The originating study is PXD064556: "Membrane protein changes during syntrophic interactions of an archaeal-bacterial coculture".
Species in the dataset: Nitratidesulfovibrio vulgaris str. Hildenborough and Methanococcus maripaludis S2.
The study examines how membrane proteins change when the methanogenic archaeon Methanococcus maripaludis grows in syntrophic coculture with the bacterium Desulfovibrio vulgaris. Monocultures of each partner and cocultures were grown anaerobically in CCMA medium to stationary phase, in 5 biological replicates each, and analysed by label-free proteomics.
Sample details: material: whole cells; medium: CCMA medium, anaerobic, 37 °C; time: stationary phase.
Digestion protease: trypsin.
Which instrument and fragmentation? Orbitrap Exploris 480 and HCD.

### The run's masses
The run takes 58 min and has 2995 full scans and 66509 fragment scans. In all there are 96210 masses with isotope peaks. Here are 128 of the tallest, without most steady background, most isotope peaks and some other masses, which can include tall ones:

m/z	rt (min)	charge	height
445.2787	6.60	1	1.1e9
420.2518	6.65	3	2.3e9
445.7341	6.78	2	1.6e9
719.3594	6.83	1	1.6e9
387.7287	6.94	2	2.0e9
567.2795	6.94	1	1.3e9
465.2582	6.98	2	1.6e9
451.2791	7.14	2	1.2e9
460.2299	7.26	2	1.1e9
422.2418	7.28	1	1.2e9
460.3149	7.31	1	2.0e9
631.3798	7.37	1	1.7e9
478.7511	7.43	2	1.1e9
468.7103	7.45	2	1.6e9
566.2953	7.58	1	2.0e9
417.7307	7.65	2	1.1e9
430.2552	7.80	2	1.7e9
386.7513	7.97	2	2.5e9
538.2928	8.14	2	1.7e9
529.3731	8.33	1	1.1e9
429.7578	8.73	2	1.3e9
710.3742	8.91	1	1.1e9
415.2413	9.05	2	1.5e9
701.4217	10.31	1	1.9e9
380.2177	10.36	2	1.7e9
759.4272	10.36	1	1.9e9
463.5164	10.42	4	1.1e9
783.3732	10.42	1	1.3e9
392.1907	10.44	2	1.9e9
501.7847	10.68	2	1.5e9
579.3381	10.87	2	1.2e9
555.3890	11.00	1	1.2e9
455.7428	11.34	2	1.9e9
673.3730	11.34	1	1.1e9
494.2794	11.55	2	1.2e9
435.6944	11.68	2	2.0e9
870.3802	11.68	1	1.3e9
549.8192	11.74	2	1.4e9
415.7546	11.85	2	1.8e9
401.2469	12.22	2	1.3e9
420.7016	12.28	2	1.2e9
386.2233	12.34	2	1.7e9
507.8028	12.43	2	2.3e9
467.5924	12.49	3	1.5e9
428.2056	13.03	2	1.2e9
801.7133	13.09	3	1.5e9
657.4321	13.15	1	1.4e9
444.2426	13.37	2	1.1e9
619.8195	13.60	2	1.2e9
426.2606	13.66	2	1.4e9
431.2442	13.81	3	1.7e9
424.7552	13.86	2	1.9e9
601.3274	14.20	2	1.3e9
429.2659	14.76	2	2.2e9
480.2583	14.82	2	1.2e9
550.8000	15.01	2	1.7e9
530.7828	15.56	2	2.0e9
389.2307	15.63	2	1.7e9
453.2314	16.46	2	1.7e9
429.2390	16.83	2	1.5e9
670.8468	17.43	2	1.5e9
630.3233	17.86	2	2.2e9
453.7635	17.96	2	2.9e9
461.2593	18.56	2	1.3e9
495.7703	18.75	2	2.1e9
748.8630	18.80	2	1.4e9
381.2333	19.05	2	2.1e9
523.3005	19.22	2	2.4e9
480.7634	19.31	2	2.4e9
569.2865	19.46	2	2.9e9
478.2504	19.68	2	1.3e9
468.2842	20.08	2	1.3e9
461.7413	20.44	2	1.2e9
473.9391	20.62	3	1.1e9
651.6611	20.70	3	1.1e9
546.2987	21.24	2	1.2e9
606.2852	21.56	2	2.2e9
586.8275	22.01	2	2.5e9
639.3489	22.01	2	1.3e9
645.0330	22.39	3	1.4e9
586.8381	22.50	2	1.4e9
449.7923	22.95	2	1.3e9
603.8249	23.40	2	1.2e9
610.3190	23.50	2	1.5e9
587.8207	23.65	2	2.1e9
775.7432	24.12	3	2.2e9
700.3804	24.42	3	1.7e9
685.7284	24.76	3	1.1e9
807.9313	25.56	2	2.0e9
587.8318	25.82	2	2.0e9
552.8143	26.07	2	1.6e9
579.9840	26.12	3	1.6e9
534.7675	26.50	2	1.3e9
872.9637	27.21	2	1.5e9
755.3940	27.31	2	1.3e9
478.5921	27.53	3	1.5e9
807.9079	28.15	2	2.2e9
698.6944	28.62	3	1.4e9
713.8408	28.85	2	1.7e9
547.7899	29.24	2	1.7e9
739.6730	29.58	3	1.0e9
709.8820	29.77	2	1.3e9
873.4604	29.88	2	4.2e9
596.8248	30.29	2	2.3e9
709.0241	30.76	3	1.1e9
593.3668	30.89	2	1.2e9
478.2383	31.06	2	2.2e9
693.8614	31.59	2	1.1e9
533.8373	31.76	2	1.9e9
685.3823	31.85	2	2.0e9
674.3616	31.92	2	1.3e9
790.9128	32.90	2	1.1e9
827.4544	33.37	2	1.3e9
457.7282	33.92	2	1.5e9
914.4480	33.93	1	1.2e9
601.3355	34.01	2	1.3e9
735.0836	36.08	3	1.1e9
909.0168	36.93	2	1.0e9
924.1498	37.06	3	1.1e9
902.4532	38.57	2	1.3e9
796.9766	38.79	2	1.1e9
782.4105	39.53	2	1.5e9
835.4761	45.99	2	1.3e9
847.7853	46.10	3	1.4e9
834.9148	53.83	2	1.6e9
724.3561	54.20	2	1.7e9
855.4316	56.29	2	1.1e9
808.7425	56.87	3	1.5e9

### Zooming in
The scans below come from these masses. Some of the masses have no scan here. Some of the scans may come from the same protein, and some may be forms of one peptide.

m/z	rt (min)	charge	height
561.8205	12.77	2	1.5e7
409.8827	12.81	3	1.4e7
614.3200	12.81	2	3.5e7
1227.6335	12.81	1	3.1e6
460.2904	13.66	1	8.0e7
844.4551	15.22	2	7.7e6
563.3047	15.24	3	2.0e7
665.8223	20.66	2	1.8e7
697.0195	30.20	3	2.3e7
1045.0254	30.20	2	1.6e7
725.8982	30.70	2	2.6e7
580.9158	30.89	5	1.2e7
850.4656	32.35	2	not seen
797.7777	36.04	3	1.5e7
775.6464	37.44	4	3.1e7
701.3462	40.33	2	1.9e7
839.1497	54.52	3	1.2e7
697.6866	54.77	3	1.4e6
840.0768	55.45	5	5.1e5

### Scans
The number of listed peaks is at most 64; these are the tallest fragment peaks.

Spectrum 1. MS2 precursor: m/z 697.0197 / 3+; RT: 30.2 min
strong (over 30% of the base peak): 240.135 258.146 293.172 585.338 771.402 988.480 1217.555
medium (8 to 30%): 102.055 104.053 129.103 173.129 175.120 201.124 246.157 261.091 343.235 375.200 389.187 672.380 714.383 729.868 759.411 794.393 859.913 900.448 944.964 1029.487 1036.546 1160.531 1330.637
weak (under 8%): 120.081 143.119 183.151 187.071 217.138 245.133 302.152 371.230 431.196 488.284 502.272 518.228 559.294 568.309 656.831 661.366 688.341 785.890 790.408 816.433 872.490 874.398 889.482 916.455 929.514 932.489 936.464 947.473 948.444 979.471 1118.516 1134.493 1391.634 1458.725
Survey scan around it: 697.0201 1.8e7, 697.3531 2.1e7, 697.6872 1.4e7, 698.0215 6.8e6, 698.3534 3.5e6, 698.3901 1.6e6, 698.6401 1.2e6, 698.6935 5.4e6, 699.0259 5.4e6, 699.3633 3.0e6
Fragment assignments:
ion	m/z
E immonium	102.055
M immonium	104.053
a2	173.129
y1	175.120
int EG	187.071
b2	201.124
int LM-CO	217.138
b3-H2O	240.135
int LM	245.133
y2	246.157
b3	258.146
int ME	261.091
y5++	293.172
int GLM	302.152
a4	343.235
b4	371.230
y3	375.200
int MEK	389.187
int GLME	431.196
y4	488.284
b5	502.272
y5-NH3	568.309
y5	585.338
b13++	688.341
y6	714.383
y13++	729.868
b7	759.411
y7	771.402
y14++	794.393
y15++	859.913
b8	872.490
y8	900.448
y16++	916.455
b9	929.514
y17++	944.964
y18-H2O++	979.471
y18++	988.480
y9	1029.487
y10	1160.531
y11	1217.555
y12	1330.637
y13	1458.725
Candidate: ISGLMEKLGMEEGEPIEAR
Confidence: high, 99%
Could also be: none

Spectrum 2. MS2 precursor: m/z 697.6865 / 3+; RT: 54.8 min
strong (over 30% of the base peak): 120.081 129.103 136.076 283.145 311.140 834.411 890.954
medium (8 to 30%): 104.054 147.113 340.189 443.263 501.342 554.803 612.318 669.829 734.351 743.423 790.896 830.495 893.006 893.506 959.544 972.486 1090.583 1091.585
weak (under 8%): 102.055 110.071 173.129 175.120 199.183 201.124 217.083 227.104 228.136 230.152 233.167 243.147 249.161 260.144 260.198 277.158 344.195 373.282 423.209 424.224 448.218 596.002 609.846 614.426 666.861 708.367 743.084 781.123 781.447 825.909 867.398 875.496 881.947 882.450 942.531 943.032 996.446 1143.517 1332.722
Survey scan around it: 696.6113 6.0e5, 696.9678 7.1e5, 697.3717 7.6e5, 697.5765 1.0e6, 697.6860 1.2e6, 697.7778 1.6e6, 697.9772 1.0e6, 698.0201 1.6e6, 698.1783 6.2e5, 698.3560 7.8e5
Fragment assignments:
ion	m/z
E immonium	102.055
M immonium	104.054
F immonium	120.081
Y immonium	136.076
int LS-CO	173.129
y1	175.120
int LS	201.124
int SE	217.083
int YL-CO	249.161
int YL	277.158
a2	283.145
b2	311.140
b3	424.224
y4	448.218
y9++	554.803
y10++	612.318
y11++	669.829
y6	708.367
y12++	734.351
y13++	790.896
y14++	834.411
y15-H2O++	881.947
y15-H2O++ 13C	882.450
y15++	890.954
y16++	972.486
y9-H2O	1090.583
y9-H2O 13C	1091.585
Candidate: FYLSLEDDLMRLFGSER
Confidence: high, 99%
Could also be: none
Likely co-fragmented peptide: MKYLTDDEFINTKVPEIINKMESELGALIK, 5+, precursor 697.37. Ions: y1 147.113, b2 260.144, y2 260.198, y3 373.282, b3 423.209, y5 501.342, y6 614.426, b7 867.398, y9 959.544, b8 996.446, y12 1332.722

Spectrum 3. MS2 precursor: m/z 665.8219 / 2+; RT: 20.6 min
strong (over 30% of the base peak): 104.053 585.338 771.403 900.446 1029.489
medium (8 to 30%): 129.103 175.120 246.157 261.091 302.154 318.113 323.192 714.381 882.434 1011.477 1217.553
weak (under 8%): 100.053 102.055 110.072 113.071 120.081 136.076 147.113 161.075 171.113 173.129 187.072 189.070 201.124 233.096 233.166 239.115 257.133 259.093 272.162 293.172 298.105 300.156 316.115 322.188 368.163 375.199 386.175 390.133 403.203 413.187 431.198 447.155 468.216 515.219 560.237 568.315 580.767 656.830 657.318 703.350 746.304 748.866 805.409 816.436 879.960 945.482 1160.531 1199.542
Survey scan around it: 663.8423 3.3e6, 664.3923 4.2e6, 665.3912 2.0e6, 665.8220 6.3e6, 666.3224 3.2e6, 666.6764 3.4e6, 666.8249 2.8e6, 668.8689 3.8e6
Against scan 1, the neutral mass is about 758.41 Da lighter. The peaks in common include scan 1's y3, y5, y6, y7, y8, y9, y10 and y11.
Fragment assignments:
ion	m/z
E immonium	102.055
M immonium	104.053
int GM-CO	161.075
b2	171.113
y1	175.120
int EG	187.072
int GM	189.070
int ME-CO	233.096
y2	246.157
int EE	259.093
int ME	261.091
int EEG-H2O	298.105
b3	302.154
int EEG	316.115
int GME	318.113
y3	375.199
int MEE	390.133
a4	403.203
b4-H2O	413.187
b4	431.198
int GMEE	447.155
b5	560.237
y5-NH3	568.315
y10++	580.767
y5	585.338
y6	714.381
b7	746.304
y7	771.403
y8-H2O	882.434
y8	900.446
y9-H2O	1011.477
y9	1029.489
y10	1160.531
y11-H2O	1199.542
y11	1217.553
Candidate: LGMEEGEPIEAR
Confidence: high, 99%
Could also be: none

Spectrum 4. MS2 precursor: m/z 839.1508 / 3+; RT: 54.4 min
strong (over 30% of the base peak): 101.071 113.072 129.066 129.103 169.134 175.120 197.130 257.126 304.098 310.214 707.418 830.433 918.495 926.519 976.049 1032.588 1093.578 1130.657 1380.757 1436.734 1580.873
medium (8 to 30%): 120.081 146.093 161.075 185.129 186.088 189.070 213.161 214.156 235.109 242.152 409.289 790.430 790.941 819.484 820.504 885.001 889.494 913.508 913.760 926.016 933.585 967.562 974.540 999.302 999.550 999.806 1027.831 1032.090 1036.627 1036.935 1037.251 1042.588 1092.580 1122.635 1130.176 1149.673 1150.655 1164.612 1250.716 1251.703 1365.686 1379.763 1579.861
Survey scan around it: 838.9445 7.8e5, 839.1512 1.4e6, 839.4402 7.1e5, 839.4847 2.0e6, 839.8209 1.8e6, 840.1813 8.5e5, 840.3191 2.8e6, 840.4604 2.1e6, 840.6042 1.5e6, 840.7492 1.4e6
Fragment assignments:
ion	m/z
a2	101.071
b2	129.066
y1-H2O	129.103
b3	257.126
int PVL	310.214
y6	707.418
y14++	790.430
y7	820.504
y17++	926.016
y8	933.585
y19++	1032.090
y21++	1130.176
y10	1149.673
y11	1250.716
y12	1379.763
y12 13C	1380.757
y14	1579.861
y14 13C	1580.873
Candidate: AGQPVLVGTISIETSELLSTMLKK
Confidence: fairly high, 90%
Could also be: none

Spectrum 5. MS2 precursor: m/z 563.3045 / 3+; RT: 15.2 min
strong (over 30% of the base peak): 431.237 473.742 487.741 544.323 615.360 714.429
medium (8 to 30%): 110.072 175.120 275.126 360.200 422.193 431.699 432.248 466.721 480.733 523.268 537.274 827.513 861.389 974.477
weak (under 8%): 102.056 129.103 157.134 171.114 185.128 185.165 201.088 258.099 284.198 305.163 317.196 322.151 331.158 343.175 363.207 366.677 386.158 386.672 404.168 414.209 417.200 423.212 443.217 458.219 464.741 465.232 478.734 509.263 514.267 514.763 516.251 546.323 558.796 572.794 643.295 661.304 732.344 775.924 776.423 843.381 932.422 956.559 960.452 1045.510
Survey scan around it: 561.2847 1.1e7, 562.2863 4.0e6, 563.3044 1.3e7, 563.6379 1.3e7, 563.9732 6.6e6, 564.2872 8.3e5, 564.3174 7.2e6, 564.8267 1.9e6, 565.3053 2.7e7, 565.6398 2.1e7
Fragment assignments:
ion	m/z
E immonium	102.056
H immonium	110.072
int AL-CO	157.134
int VA	171.114
y1	175.120
int AL	185.128
int EA	201.088
b2	275.126
int IVA	284.198
b5-H2O++	322.151
b5++	331.158
y3-NH3	343.175
y3	360.200
b6++	366.677
b3-H2O	386.158
b3	404.168
y4-NH3	414.209
b7-H2O++	422.193
y4	431.237
int EAEI	443.217
b8-H2O++	478.734
b8++	487.741
b9++	537.274
y5	544.323
b10++	572.794
y6	615.360
b5-H2O	643.295
b5	661.304
y7	714.429
b6	732.344
y14++	775.924
y14++ 13C	776.423
y8	827.513
b7-H2O	843.381
b7	861.389
y9	956.559
b8	974.477
Candidate: HHEKEAEIVALAGQR
Confidence: high, 99%
Could also be: none

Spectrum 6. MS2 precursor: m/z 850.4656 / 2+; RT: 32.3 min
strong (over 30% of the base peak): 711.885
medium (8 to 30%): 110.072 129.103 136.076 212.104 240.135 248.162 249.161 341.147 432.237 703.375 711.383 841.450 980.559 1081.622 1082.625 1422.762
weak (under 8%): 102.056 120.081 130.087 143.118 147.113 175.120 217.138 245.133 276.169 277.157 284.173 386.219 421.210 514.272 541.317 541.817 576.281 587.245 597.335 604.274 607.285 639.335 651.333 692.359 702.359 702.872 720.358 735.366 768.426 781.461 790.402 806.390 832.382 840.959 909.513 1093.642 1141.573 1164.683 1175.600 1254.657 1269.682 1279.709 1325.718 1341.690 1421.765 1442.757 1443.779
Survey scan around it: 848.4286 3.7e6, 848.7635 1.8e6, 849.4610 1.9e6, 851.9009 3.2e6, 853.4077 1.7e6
Fragment assignments:
ion	m/z
a1	102.056
H immonium	110.072
y1-H2O	129.103
y1-NH3	130.087
Y immonium	136.076
y1	147.113
b2-H2O	240.135
y2	284.173
b3	421.210
y5	597.335
b6-H2O	702.359
b6	720.358
y7	781.461
prec-H2O++	841.450
y8	909.513
y9	980.559
y10	1093.642
y11	1164.683
y12	1279.709
y13	1442.757
Candidate: EKYDAIAQAIAELHK
Confidence: fairly high, 90%
Could also be: none

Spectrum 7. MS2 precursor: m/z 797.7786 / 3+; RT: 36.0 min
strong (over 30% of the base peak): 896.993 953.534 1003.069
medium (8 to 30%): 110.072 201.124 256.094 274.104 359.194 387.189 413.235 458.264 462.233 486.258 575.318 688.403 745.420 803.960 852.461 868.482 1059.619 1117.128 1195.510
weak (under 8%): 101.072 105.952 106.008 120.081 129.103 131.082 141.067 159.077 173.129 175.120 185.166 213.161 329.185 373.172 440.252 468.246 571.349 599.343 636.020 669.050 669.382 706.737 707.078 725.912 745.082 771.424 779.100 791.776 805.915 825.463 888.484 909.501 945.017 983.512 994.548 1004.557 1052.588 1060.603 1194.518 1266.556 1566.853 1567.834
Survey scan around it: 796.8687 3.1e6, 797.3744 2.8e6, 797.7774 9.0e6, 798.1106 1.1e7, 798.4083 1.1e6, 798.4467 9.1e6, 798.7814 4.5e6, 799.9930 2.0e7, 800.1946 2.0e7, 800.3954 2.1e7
Fragment assignments:
ion	m/z
H immonium	110.072
a2	131.082
b2-H2O	141.067
b2	159.077
y1	175.120
int IV-CO	185.166
int IV	213.161
b3-H2O	256.094
b3	274.104
a4	359.194
b4	387.189
y7++	413.235
a5	458.264
y4	462.233
b5-H2O	468.246
b5	486.258
a6	571.349
y5	575.318
b6	599.343
y6	688.403
y13++	725.912
y21+++	745.082
y21+++ 13C	745.420
prec-H2O+++	791.776
y15++	803.960
y7	825.463
b17++	852.461
y16++	868.482
y17-NH3++	888.484
y17++	896.993
y18-NH3++	945.017
y18++	953.534
y19-NH3++	994.548
y19++	1003.069
y10	1052.588
y20++	1059.619
y21++	1117.128
b16	1566.853
Candidate: GTDIVLGEGVRELGGLHILGTER
Confidence: high, 99%
Could also be: none

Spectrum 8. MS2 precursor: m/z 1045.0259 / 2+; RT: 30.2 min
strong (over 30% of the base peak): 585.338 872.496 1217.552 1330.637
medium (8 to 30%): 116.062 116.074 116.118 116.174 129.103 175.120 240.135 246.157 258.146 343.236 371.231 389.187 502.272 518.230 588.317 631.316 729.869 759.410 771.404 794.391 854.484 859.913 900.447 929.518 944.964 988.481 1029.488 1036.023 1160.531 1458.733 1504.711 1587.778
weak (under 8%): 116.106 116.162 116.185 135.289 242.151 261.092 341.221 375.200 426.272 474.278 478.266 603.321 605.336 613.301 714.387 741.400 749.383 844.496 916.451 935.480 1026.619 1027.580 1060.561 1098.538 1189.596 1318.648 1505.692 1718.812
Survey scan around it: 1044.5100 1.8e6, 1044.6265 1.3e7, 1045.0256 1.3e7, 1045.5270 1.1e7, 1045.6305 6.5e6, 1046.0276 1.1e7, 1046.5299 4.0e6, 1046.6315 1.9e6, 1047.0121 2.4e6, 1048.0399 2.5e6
Same neutral mass as scan 1, at another charge and at about the same time. Recurring here: that scan's y12, y13, y13++, y14++, y15++, y16++, y17++ and y18++.
Fragment assignments:
ion	m/z
y1	175.120
b3-H2O	240.135
y2	246.157
b3	258.146
int ME	261.092
a4	343.236
b4	371.231
y3	375.200
int MEK	389.187
a5	474.278
b5	502.272
y5	585.338
a6	603.321
b6-H2O	613.301
b6	631.316
y6	714.387
y13++	729.869
b7-H2O	741.400
b7	759.410
y7	771.404
y14++	794.391
a8	844.496
b8-H2O	854.484
y15++	859.913
b8	872.496
y8	900.447
y16++	916.451
b9	929.518
y17++	944.964
y18++	988.481
y9	1029.488
prec-H2O++	1036.023
b10	1060.561
y10	1160.531
b11	1189.596
y11	1217.552
b12	1318.648
y12	1330.637
y13	1458.733
b14	1504.711
y14	1587.778
y15	1718.812
Candidate: ISGLMEKLGMEEGEPIEAR
Confidence: high, 99%
Could also be: none

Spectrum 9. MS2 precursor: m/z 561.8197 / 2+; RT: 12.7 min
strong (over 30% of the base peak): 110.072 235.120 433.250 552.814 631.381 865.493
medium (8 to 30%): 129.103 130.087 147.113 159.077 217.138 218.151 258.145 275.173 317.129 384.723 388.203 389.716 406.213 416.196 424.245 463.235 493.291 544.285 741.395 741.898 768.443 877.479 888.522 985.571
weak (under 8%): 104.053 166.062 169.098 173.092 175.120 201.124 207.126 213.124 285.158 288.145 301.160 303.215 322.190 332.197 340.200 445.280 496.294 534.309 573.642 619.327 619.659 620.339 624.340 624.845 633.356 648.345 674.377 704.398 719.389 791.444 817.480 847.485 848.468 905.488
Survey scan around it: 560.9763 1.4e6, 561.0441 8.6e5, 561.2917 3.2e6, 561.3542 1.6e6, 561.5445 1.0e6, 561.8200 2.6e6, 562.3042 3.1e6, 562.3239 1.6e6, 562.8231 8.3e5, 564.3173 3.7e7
Fragment assignments:
ion	m/z
H immonium	110.072
y1-H2O	129.103
y1-NH3	130.087
y1	147.113
b2	159.077
y2-NH3	201.124
int PH-CO	207.126
y2	218.151
int PH	235.120
b3	258.145
y3	332.197
y7++	384.723
y8-H2O++	424.245
y8++	433.250
y4	445.280
int PHSVL	534.309
prec-H2O++	552.814
y6	631.381
int PHSVLN	648.345
y7	768.443
b8	791.444
y8-H2O	847.485
y8-NH3	848.468
y8	865.493
b9	905.488
Candidate: TGVPHSVLNAK
Confidence: high, 99%
Could also be: none

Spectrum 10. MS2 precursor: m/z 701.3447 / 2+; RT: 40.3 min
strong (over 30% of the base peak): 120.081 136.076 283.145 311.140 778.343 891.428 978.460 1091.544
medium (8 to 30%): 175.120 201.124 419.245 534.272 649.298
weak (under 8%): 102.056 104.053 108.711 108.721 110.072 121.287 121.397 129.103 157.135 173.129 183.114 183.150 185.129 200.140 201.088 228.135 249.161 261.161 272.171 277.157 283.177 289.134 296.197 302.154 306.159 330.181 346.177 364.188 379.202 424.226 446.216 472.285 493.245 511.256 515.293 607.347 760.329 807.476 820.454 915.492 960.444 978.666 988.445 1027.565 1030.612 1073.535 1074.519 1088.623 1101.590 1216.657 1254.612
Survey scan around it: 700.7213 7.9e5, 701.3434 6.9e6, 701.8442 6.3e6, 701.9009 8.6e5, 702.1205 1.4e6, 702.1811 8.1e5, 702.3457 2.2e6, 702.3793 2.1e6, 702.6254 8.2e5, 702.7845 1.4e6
Against scan 2, the neutral mass is about 689.36 Da lighter. The peaks in common include that scan's b2, b3 and y1. Shifted by that mass, divided by the ion's charge: that scan's y13++ to 446.216 (y7++ here).
Fragment assignments:
ion	m/z
E immonium	102.056
M immonium	104.053
F immonium	120.081
Y immonium	136.076
int LS-CO	173.129
y1	175.120
int LS-H2O	183.114
int LS	201.124
int YL-CO	249.161
int YL	277.157
a2	283.145
y2-NH3	289.134
y2	306.159
b2	311.140
int YLS-H2O	346.177
int YLS	364.188
y3	419.245
b3	424.226
y7++	446.216
b4-H2O	493.245
b4	511.256
y4	534.272
y5	649.298
y6-H2O	760.329
y6	778.343
y7	891.428
y8-H2O	960.444
y8	978.460
y9-H2O	1073.535
y9-NH3	1074.519
y9	1091.544
y10	1254.612
Candidate: FYLSLEDDLMR
Confidence: high, 99%
Could also be: none

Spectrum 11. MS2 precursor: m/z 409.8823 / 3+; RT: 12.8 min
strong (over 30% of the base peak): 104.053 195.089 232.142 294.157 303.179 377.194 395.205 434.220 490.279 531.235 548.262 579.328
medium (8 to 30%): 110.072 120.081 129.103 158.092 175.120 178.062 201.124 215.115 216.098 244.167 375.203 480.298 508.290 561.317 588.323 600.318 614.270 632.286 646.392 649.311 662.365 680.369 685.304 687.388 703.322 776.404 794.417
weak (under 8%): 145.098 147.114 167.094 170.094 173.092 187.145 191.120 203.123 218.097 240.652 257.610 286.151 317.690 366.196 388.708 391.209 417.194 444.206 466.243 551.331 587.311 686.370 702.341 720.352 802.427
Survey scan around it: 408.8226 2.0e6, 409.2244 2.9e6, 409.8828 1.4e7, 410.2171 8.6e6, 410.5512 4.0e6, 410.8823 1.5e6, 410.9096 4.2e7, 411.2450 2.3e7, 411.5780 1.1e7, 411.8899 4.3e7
Fragment assignments:
ion	m/z
M immonium	104.053
H immonium	110.072
int AT-CO	145.098
y1-NH3	158.092
a2	167.094
int AT	173.092
y1	175.120
b2	195.089
int VT	201.124
y2-NH3	215.115
int TN	216.098
y2	232.142
y3-NH3	286.151
b3	294.157
y3	303.179
b4-H2O	377.194
b8-H2O++	388.708
b4	395.205
y4-NH3	417.194
y4	434.220
a5	480.298
b5-H2O	490.279
b5	508.290
y5-NH3	531.235
y5	548.262
a6	551.331
b6-H2O	561.317
b6	579.328
y6-NH3	632.286
y6	649.311
b7-H2O	662.365
b7	680.369
y7-H2O	702.341
y7-NH3	703.322
y7	720.352
b8-H2O	776.404
b8	794.417
Candidate: GHVTIATNMAGR
Confidence: high, 99%
Could also be: none

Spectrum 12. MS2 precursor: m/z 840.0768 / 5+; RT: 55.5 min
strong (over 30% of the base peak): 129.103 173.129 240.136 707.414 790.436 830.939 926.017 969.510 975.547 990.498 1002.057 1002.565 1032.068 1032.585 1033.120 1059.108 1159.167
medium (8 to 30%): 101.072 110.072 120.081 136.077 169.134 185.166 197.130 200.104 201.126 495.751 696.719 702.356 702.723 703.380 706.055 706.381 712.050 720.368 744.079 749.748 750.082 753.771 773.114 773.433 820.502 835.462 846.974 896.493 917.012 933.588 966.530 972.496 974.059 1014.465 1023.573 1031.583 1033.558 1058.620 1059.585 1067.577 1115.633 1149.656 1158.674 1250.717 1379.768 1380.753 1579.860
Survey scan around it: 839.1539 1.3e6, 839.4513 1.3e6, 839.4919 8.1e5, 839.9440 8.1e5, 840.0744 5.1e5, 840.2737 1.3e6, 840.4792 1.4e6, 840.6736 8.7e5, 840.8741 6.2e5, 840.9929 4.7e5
Against scan 4, this peptide measures about 1680.92 Da heavier. Recurring here: that scan's y7, y8, y10, y11, y12, y14, y14++ and y17++.
Fragment assignments:
ion	m/z
Q immonium	101.072
H immonium	110.072
y1-H2O	129.103
Y immonium	136.077
int PV-CO	169.134
int IS-CO	173.129
int PV	197.130
int AQ	200.104
int IS	201.126
b2-H2O	240.136
b9++	495.751
b6-H2O	702.356
y6	707.414
b20+++	712.050
b6	720.368
b21+++	749.748
b21+++ 13C	750.082
y21+++	753.771
y14++	790.436
y7	820.502
b24+++	835.462
y15++	846.974
b17-H2O++	896.493
y17-H2O++	917.012
y17++	926.017
y8	933.588
y18-H2O++	966.530
b18++	969.510
b9-H2O	972.496
y18++	975.547
b9	990.498
y19-NH3++	1023.573
b20++	1067.577
y10	1149.656
y11	1250.717
y12	1379.768
y14	1579.860
Candidate: EKYDAIAQAIAELHKAGQPVLVGTISIETSELLSTMLKK
Confidence: fairly high, 90%
Could also be: none

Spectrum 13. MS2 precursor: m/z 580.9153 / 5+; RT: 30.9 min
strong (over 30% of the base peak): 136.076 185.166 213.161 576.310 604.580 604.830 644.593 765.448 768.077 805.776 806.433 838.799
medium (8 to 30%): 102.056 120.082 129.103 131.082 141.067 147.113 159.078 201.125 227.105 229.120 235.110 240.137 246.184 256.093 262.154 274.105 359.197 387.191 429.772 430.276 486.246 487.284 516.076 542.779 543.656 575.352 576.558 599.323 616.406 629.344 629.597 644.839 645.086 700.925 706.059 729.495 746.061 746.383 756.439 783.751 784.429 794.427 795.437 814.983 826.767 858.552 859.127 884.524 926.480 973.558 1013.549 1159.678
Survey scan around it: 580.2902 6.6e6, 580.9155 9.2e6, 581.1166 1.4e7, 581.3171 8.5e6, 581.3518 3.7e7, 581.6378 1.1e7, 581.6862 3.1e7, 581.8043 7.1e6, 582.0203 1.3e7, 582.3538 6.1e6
Relative to scan 7, this peptide measures about 509.23 Da heavier. The peaks in common include scan 7's b2, b3 and b4.
Fragment assignments:
ion	m/z
E immonium	102.056
a2	131.082
b2-H2O	141.067
b2	159.078
b3-H2O	256.093
y2	262.154
b3	274.105
a4	359.197
b4	387.191
y8++	486.246
y9++	542.779
y10++	599.323
b12-H2O++	604.830
y19+++	706.059
y21+++	768.077
y22+++	805.776
y23+++	838.799
Candidate: GTDIVLGEGVRELGGLHILGTERHESR
Confidence: fairly high, 90%
Could also be: none

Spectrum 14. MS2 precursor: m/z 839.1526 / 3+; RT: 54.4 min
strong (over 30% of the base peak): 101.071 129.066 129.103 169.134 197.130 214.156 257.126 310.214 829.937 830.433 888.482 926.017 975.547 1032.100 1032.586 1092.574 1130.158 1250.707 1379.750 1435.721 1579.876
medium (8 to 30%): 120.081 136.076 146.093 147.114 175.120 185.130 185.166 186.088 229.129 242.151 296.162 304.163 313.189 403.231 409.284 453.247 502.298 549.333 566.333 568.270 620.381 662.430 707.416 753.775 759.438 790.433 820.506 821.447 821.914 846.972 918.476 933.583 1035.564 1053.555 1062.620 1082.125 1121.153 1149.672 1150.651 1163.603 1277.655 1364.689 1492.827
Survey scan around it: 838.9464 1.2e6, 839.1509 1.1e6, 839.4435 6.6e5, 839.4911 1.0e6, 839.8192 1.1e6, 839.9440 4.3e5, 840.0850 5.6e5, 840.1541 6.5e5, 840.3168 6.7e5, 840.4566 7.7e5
Same precursor as scan 4 and at about the same time. Shared peaks include that scan's y10, y11, y12, y14, y14++, y17++, y19++ and y21++.
Fragment assignments:
ion	m/z
a2	101.071
b2	129.066
y1-H2O	129.103
y1	147.114
int PV-CO	169.134
int GQ	186.088
int PV	197.130
a3	229.129
b3	257.126
int PVL	310.214
int PVLV	409.284
b5	453.247
b6	566.333
y5	620.381
y6	707.416
y21+++	753.775
y14++	790.433
y7	820.506
y15++	846.972
y17++	926.017
y8	933.583
y18++	975.547
y19++	1032.100
y9	1062.620
y21-H2O++	1121.153
y21++	1130.158
y10	1149.672
y11	1250.707
y12	1379.750
y13	1492.827
y14	1579.876
Candidate: AGQPVLVGTISIETSELLSTMLKK
Confidence: fairly high, 90%
Could also be: none
Likely co-fragmented peptide: QIASNAGFEGSIVVER, 2+, precursor 838.94. Ions: y1 175.120, b2 242.151, y2 304.163, b3 313.189, y3 403.231, y4 502.298, y7 759.438, y8 888.482, y10 1092.574, y11 1163.603, y12 1277.655, y13 1364.689, y14 1435.721

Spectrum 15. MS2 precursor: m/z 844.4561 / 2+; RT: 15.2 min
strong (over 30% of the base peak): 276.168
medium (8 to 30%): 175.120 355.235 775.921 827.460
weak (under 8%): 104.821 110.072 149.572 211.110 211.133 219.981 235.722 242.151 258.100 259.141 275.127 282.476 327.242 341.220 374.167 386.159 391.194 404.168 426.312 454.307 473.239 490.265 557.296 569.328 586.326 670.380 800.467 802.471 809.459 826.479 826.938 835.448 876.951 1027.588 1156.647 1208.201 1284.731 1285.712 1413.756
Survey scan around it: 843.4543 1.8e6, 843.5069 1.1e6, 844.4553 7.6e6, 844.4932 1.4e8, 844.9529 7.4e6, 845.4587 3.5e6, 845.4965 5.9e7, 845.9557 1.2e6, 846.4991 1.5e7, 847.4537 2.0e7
Same neutral mass as scan 5, at another charge and at about the same time. The peaks in common include scan 5's b2, b3, y1 and y14++.
Fragment assignments:
ion	m/z
H immonium	110.072
y1	175.120
b2	275.127
b3-H2O	386.159
b3	404.168
y14++	775.921
prec-H2O++	835.448
y10	1027.588
y11	1156.647
y12	1284.731
y13	1413.756
Candidate: HHEKEAEIVALAGQR
Confidence: fairly high, 90%
Could also be: none

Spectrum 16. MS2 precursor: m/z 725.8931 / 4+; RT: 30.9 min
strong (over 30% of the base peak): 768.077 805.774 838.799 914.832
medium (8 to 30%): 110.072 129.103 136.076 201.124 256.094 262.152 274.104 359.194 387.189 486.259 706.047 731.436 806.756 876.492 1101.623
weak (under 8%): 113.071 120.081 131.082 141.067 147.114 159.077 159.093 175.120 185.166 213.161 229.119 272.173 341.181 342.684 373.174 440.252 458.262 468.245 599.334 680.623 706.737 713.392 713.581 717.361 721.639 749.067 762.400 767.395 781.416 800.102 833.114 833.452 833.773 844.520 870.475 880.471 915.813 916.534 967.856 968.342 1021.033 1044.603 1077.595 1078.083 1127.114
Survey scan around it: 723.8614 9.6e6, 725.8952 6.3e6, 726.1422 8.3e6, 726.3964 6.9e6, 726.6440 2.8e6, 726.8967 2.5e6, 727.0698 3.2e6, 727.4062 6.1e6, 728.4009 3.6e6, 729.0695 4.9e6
The same neutral mass as scan 13, at another charge and at about the same time. Recurring here: that scan's b2, b3, b4, y2, y19+++, y21+++, y22+++ and y23+++.
Fragment assignments:
ion	m/z
H immonium	110.072
a2	131.082
b2-H2O	141.067
b2	159.077
y1	175.120
int IV-CO	185.166
int DI-CO	201.124
int IV	213.161
int DI	229.119
b3-H2O	256.094
y2	262.152
b3	274.104
y5++	342.684
a4	359.194
b4	387.189
a5	458.262
b5-H2O	468.245
b5	486.259
y19+++	706.047
prec-NH3++++	721.639
y20+++	749.067
b8-H2O	767.395
y21+++	768.077
y14++	781.416
y22+++	805.774
y23+++	838.799
y24+++	876.492
b25+++	880.471
y25+++	914.832
Candidate: GTDIVLGEGVRELGGLHILGTERHESR
Confidence: fairly high, 90%
Could also be: none
Likely co-fragmented peptide: VSYGEAITVEALAK, 2+, precursor 725.90. Ions: y1 147.114, y7 731.436, y8 844.520, y10 1044.603, y11 1101.623

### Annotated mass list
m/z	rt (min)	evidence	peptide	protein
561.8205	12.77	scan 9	TGVPHSVLNAK	secA
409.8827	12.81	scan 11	GHVTIATNMAGR	secA
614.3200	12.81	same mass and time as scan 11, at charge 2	GHVTIATNMAGR	secA
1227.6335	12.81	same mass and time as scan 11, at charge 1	GHVTIATNMAGR	secA
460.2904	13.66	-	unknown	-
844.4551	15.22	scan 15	HHEKEAEIVALAGQR	secA
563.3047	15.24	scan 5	HHEKEAEIVALAGQR	secA
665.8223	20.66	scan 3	LGMEEGEPIEAR	secA
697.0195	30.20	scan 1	ISGLMEKLGMEEGEPIEAR	secA
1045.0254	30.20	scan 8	ISGLMEKLGMEEGEPIEAR	secA
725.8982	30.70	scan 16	GTDIVLGEGVRELGGLHILGTERHESR	secA
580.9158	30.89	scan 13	GTDIVLGEGVRELGGLHILGTERHESR	secA
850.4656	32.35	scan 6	EKYDAIAQAIAELHK	secA
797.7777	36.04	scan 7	GTDIVLGEGVRELGGLHILGTER	secA
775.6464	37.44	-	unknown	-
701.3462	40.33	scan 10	FYLSLEDDLMR	secA
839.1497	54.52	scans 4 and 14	AGQPVLVGTISIETSELLSTMLKK	secA
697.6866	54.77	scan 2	FYLSLEDDLMRLFGSER	secA
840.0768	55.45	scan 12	EKYDAIAQAIAELHKAGQPVLVGTISIETSELLSTMLKK	secA

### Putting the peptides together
- Scans 1, 2, 3, 4, 5, 6, 7, 8, 9, 10, 11, 12, 13, 14, 15 and 16: 12 peptides of Protein translocase subunit SecA (secA, Q72DV4, Nitratidesulfovibrio vulgaris). These scans cover residues 415-518 and 539-574 of its 833 residues.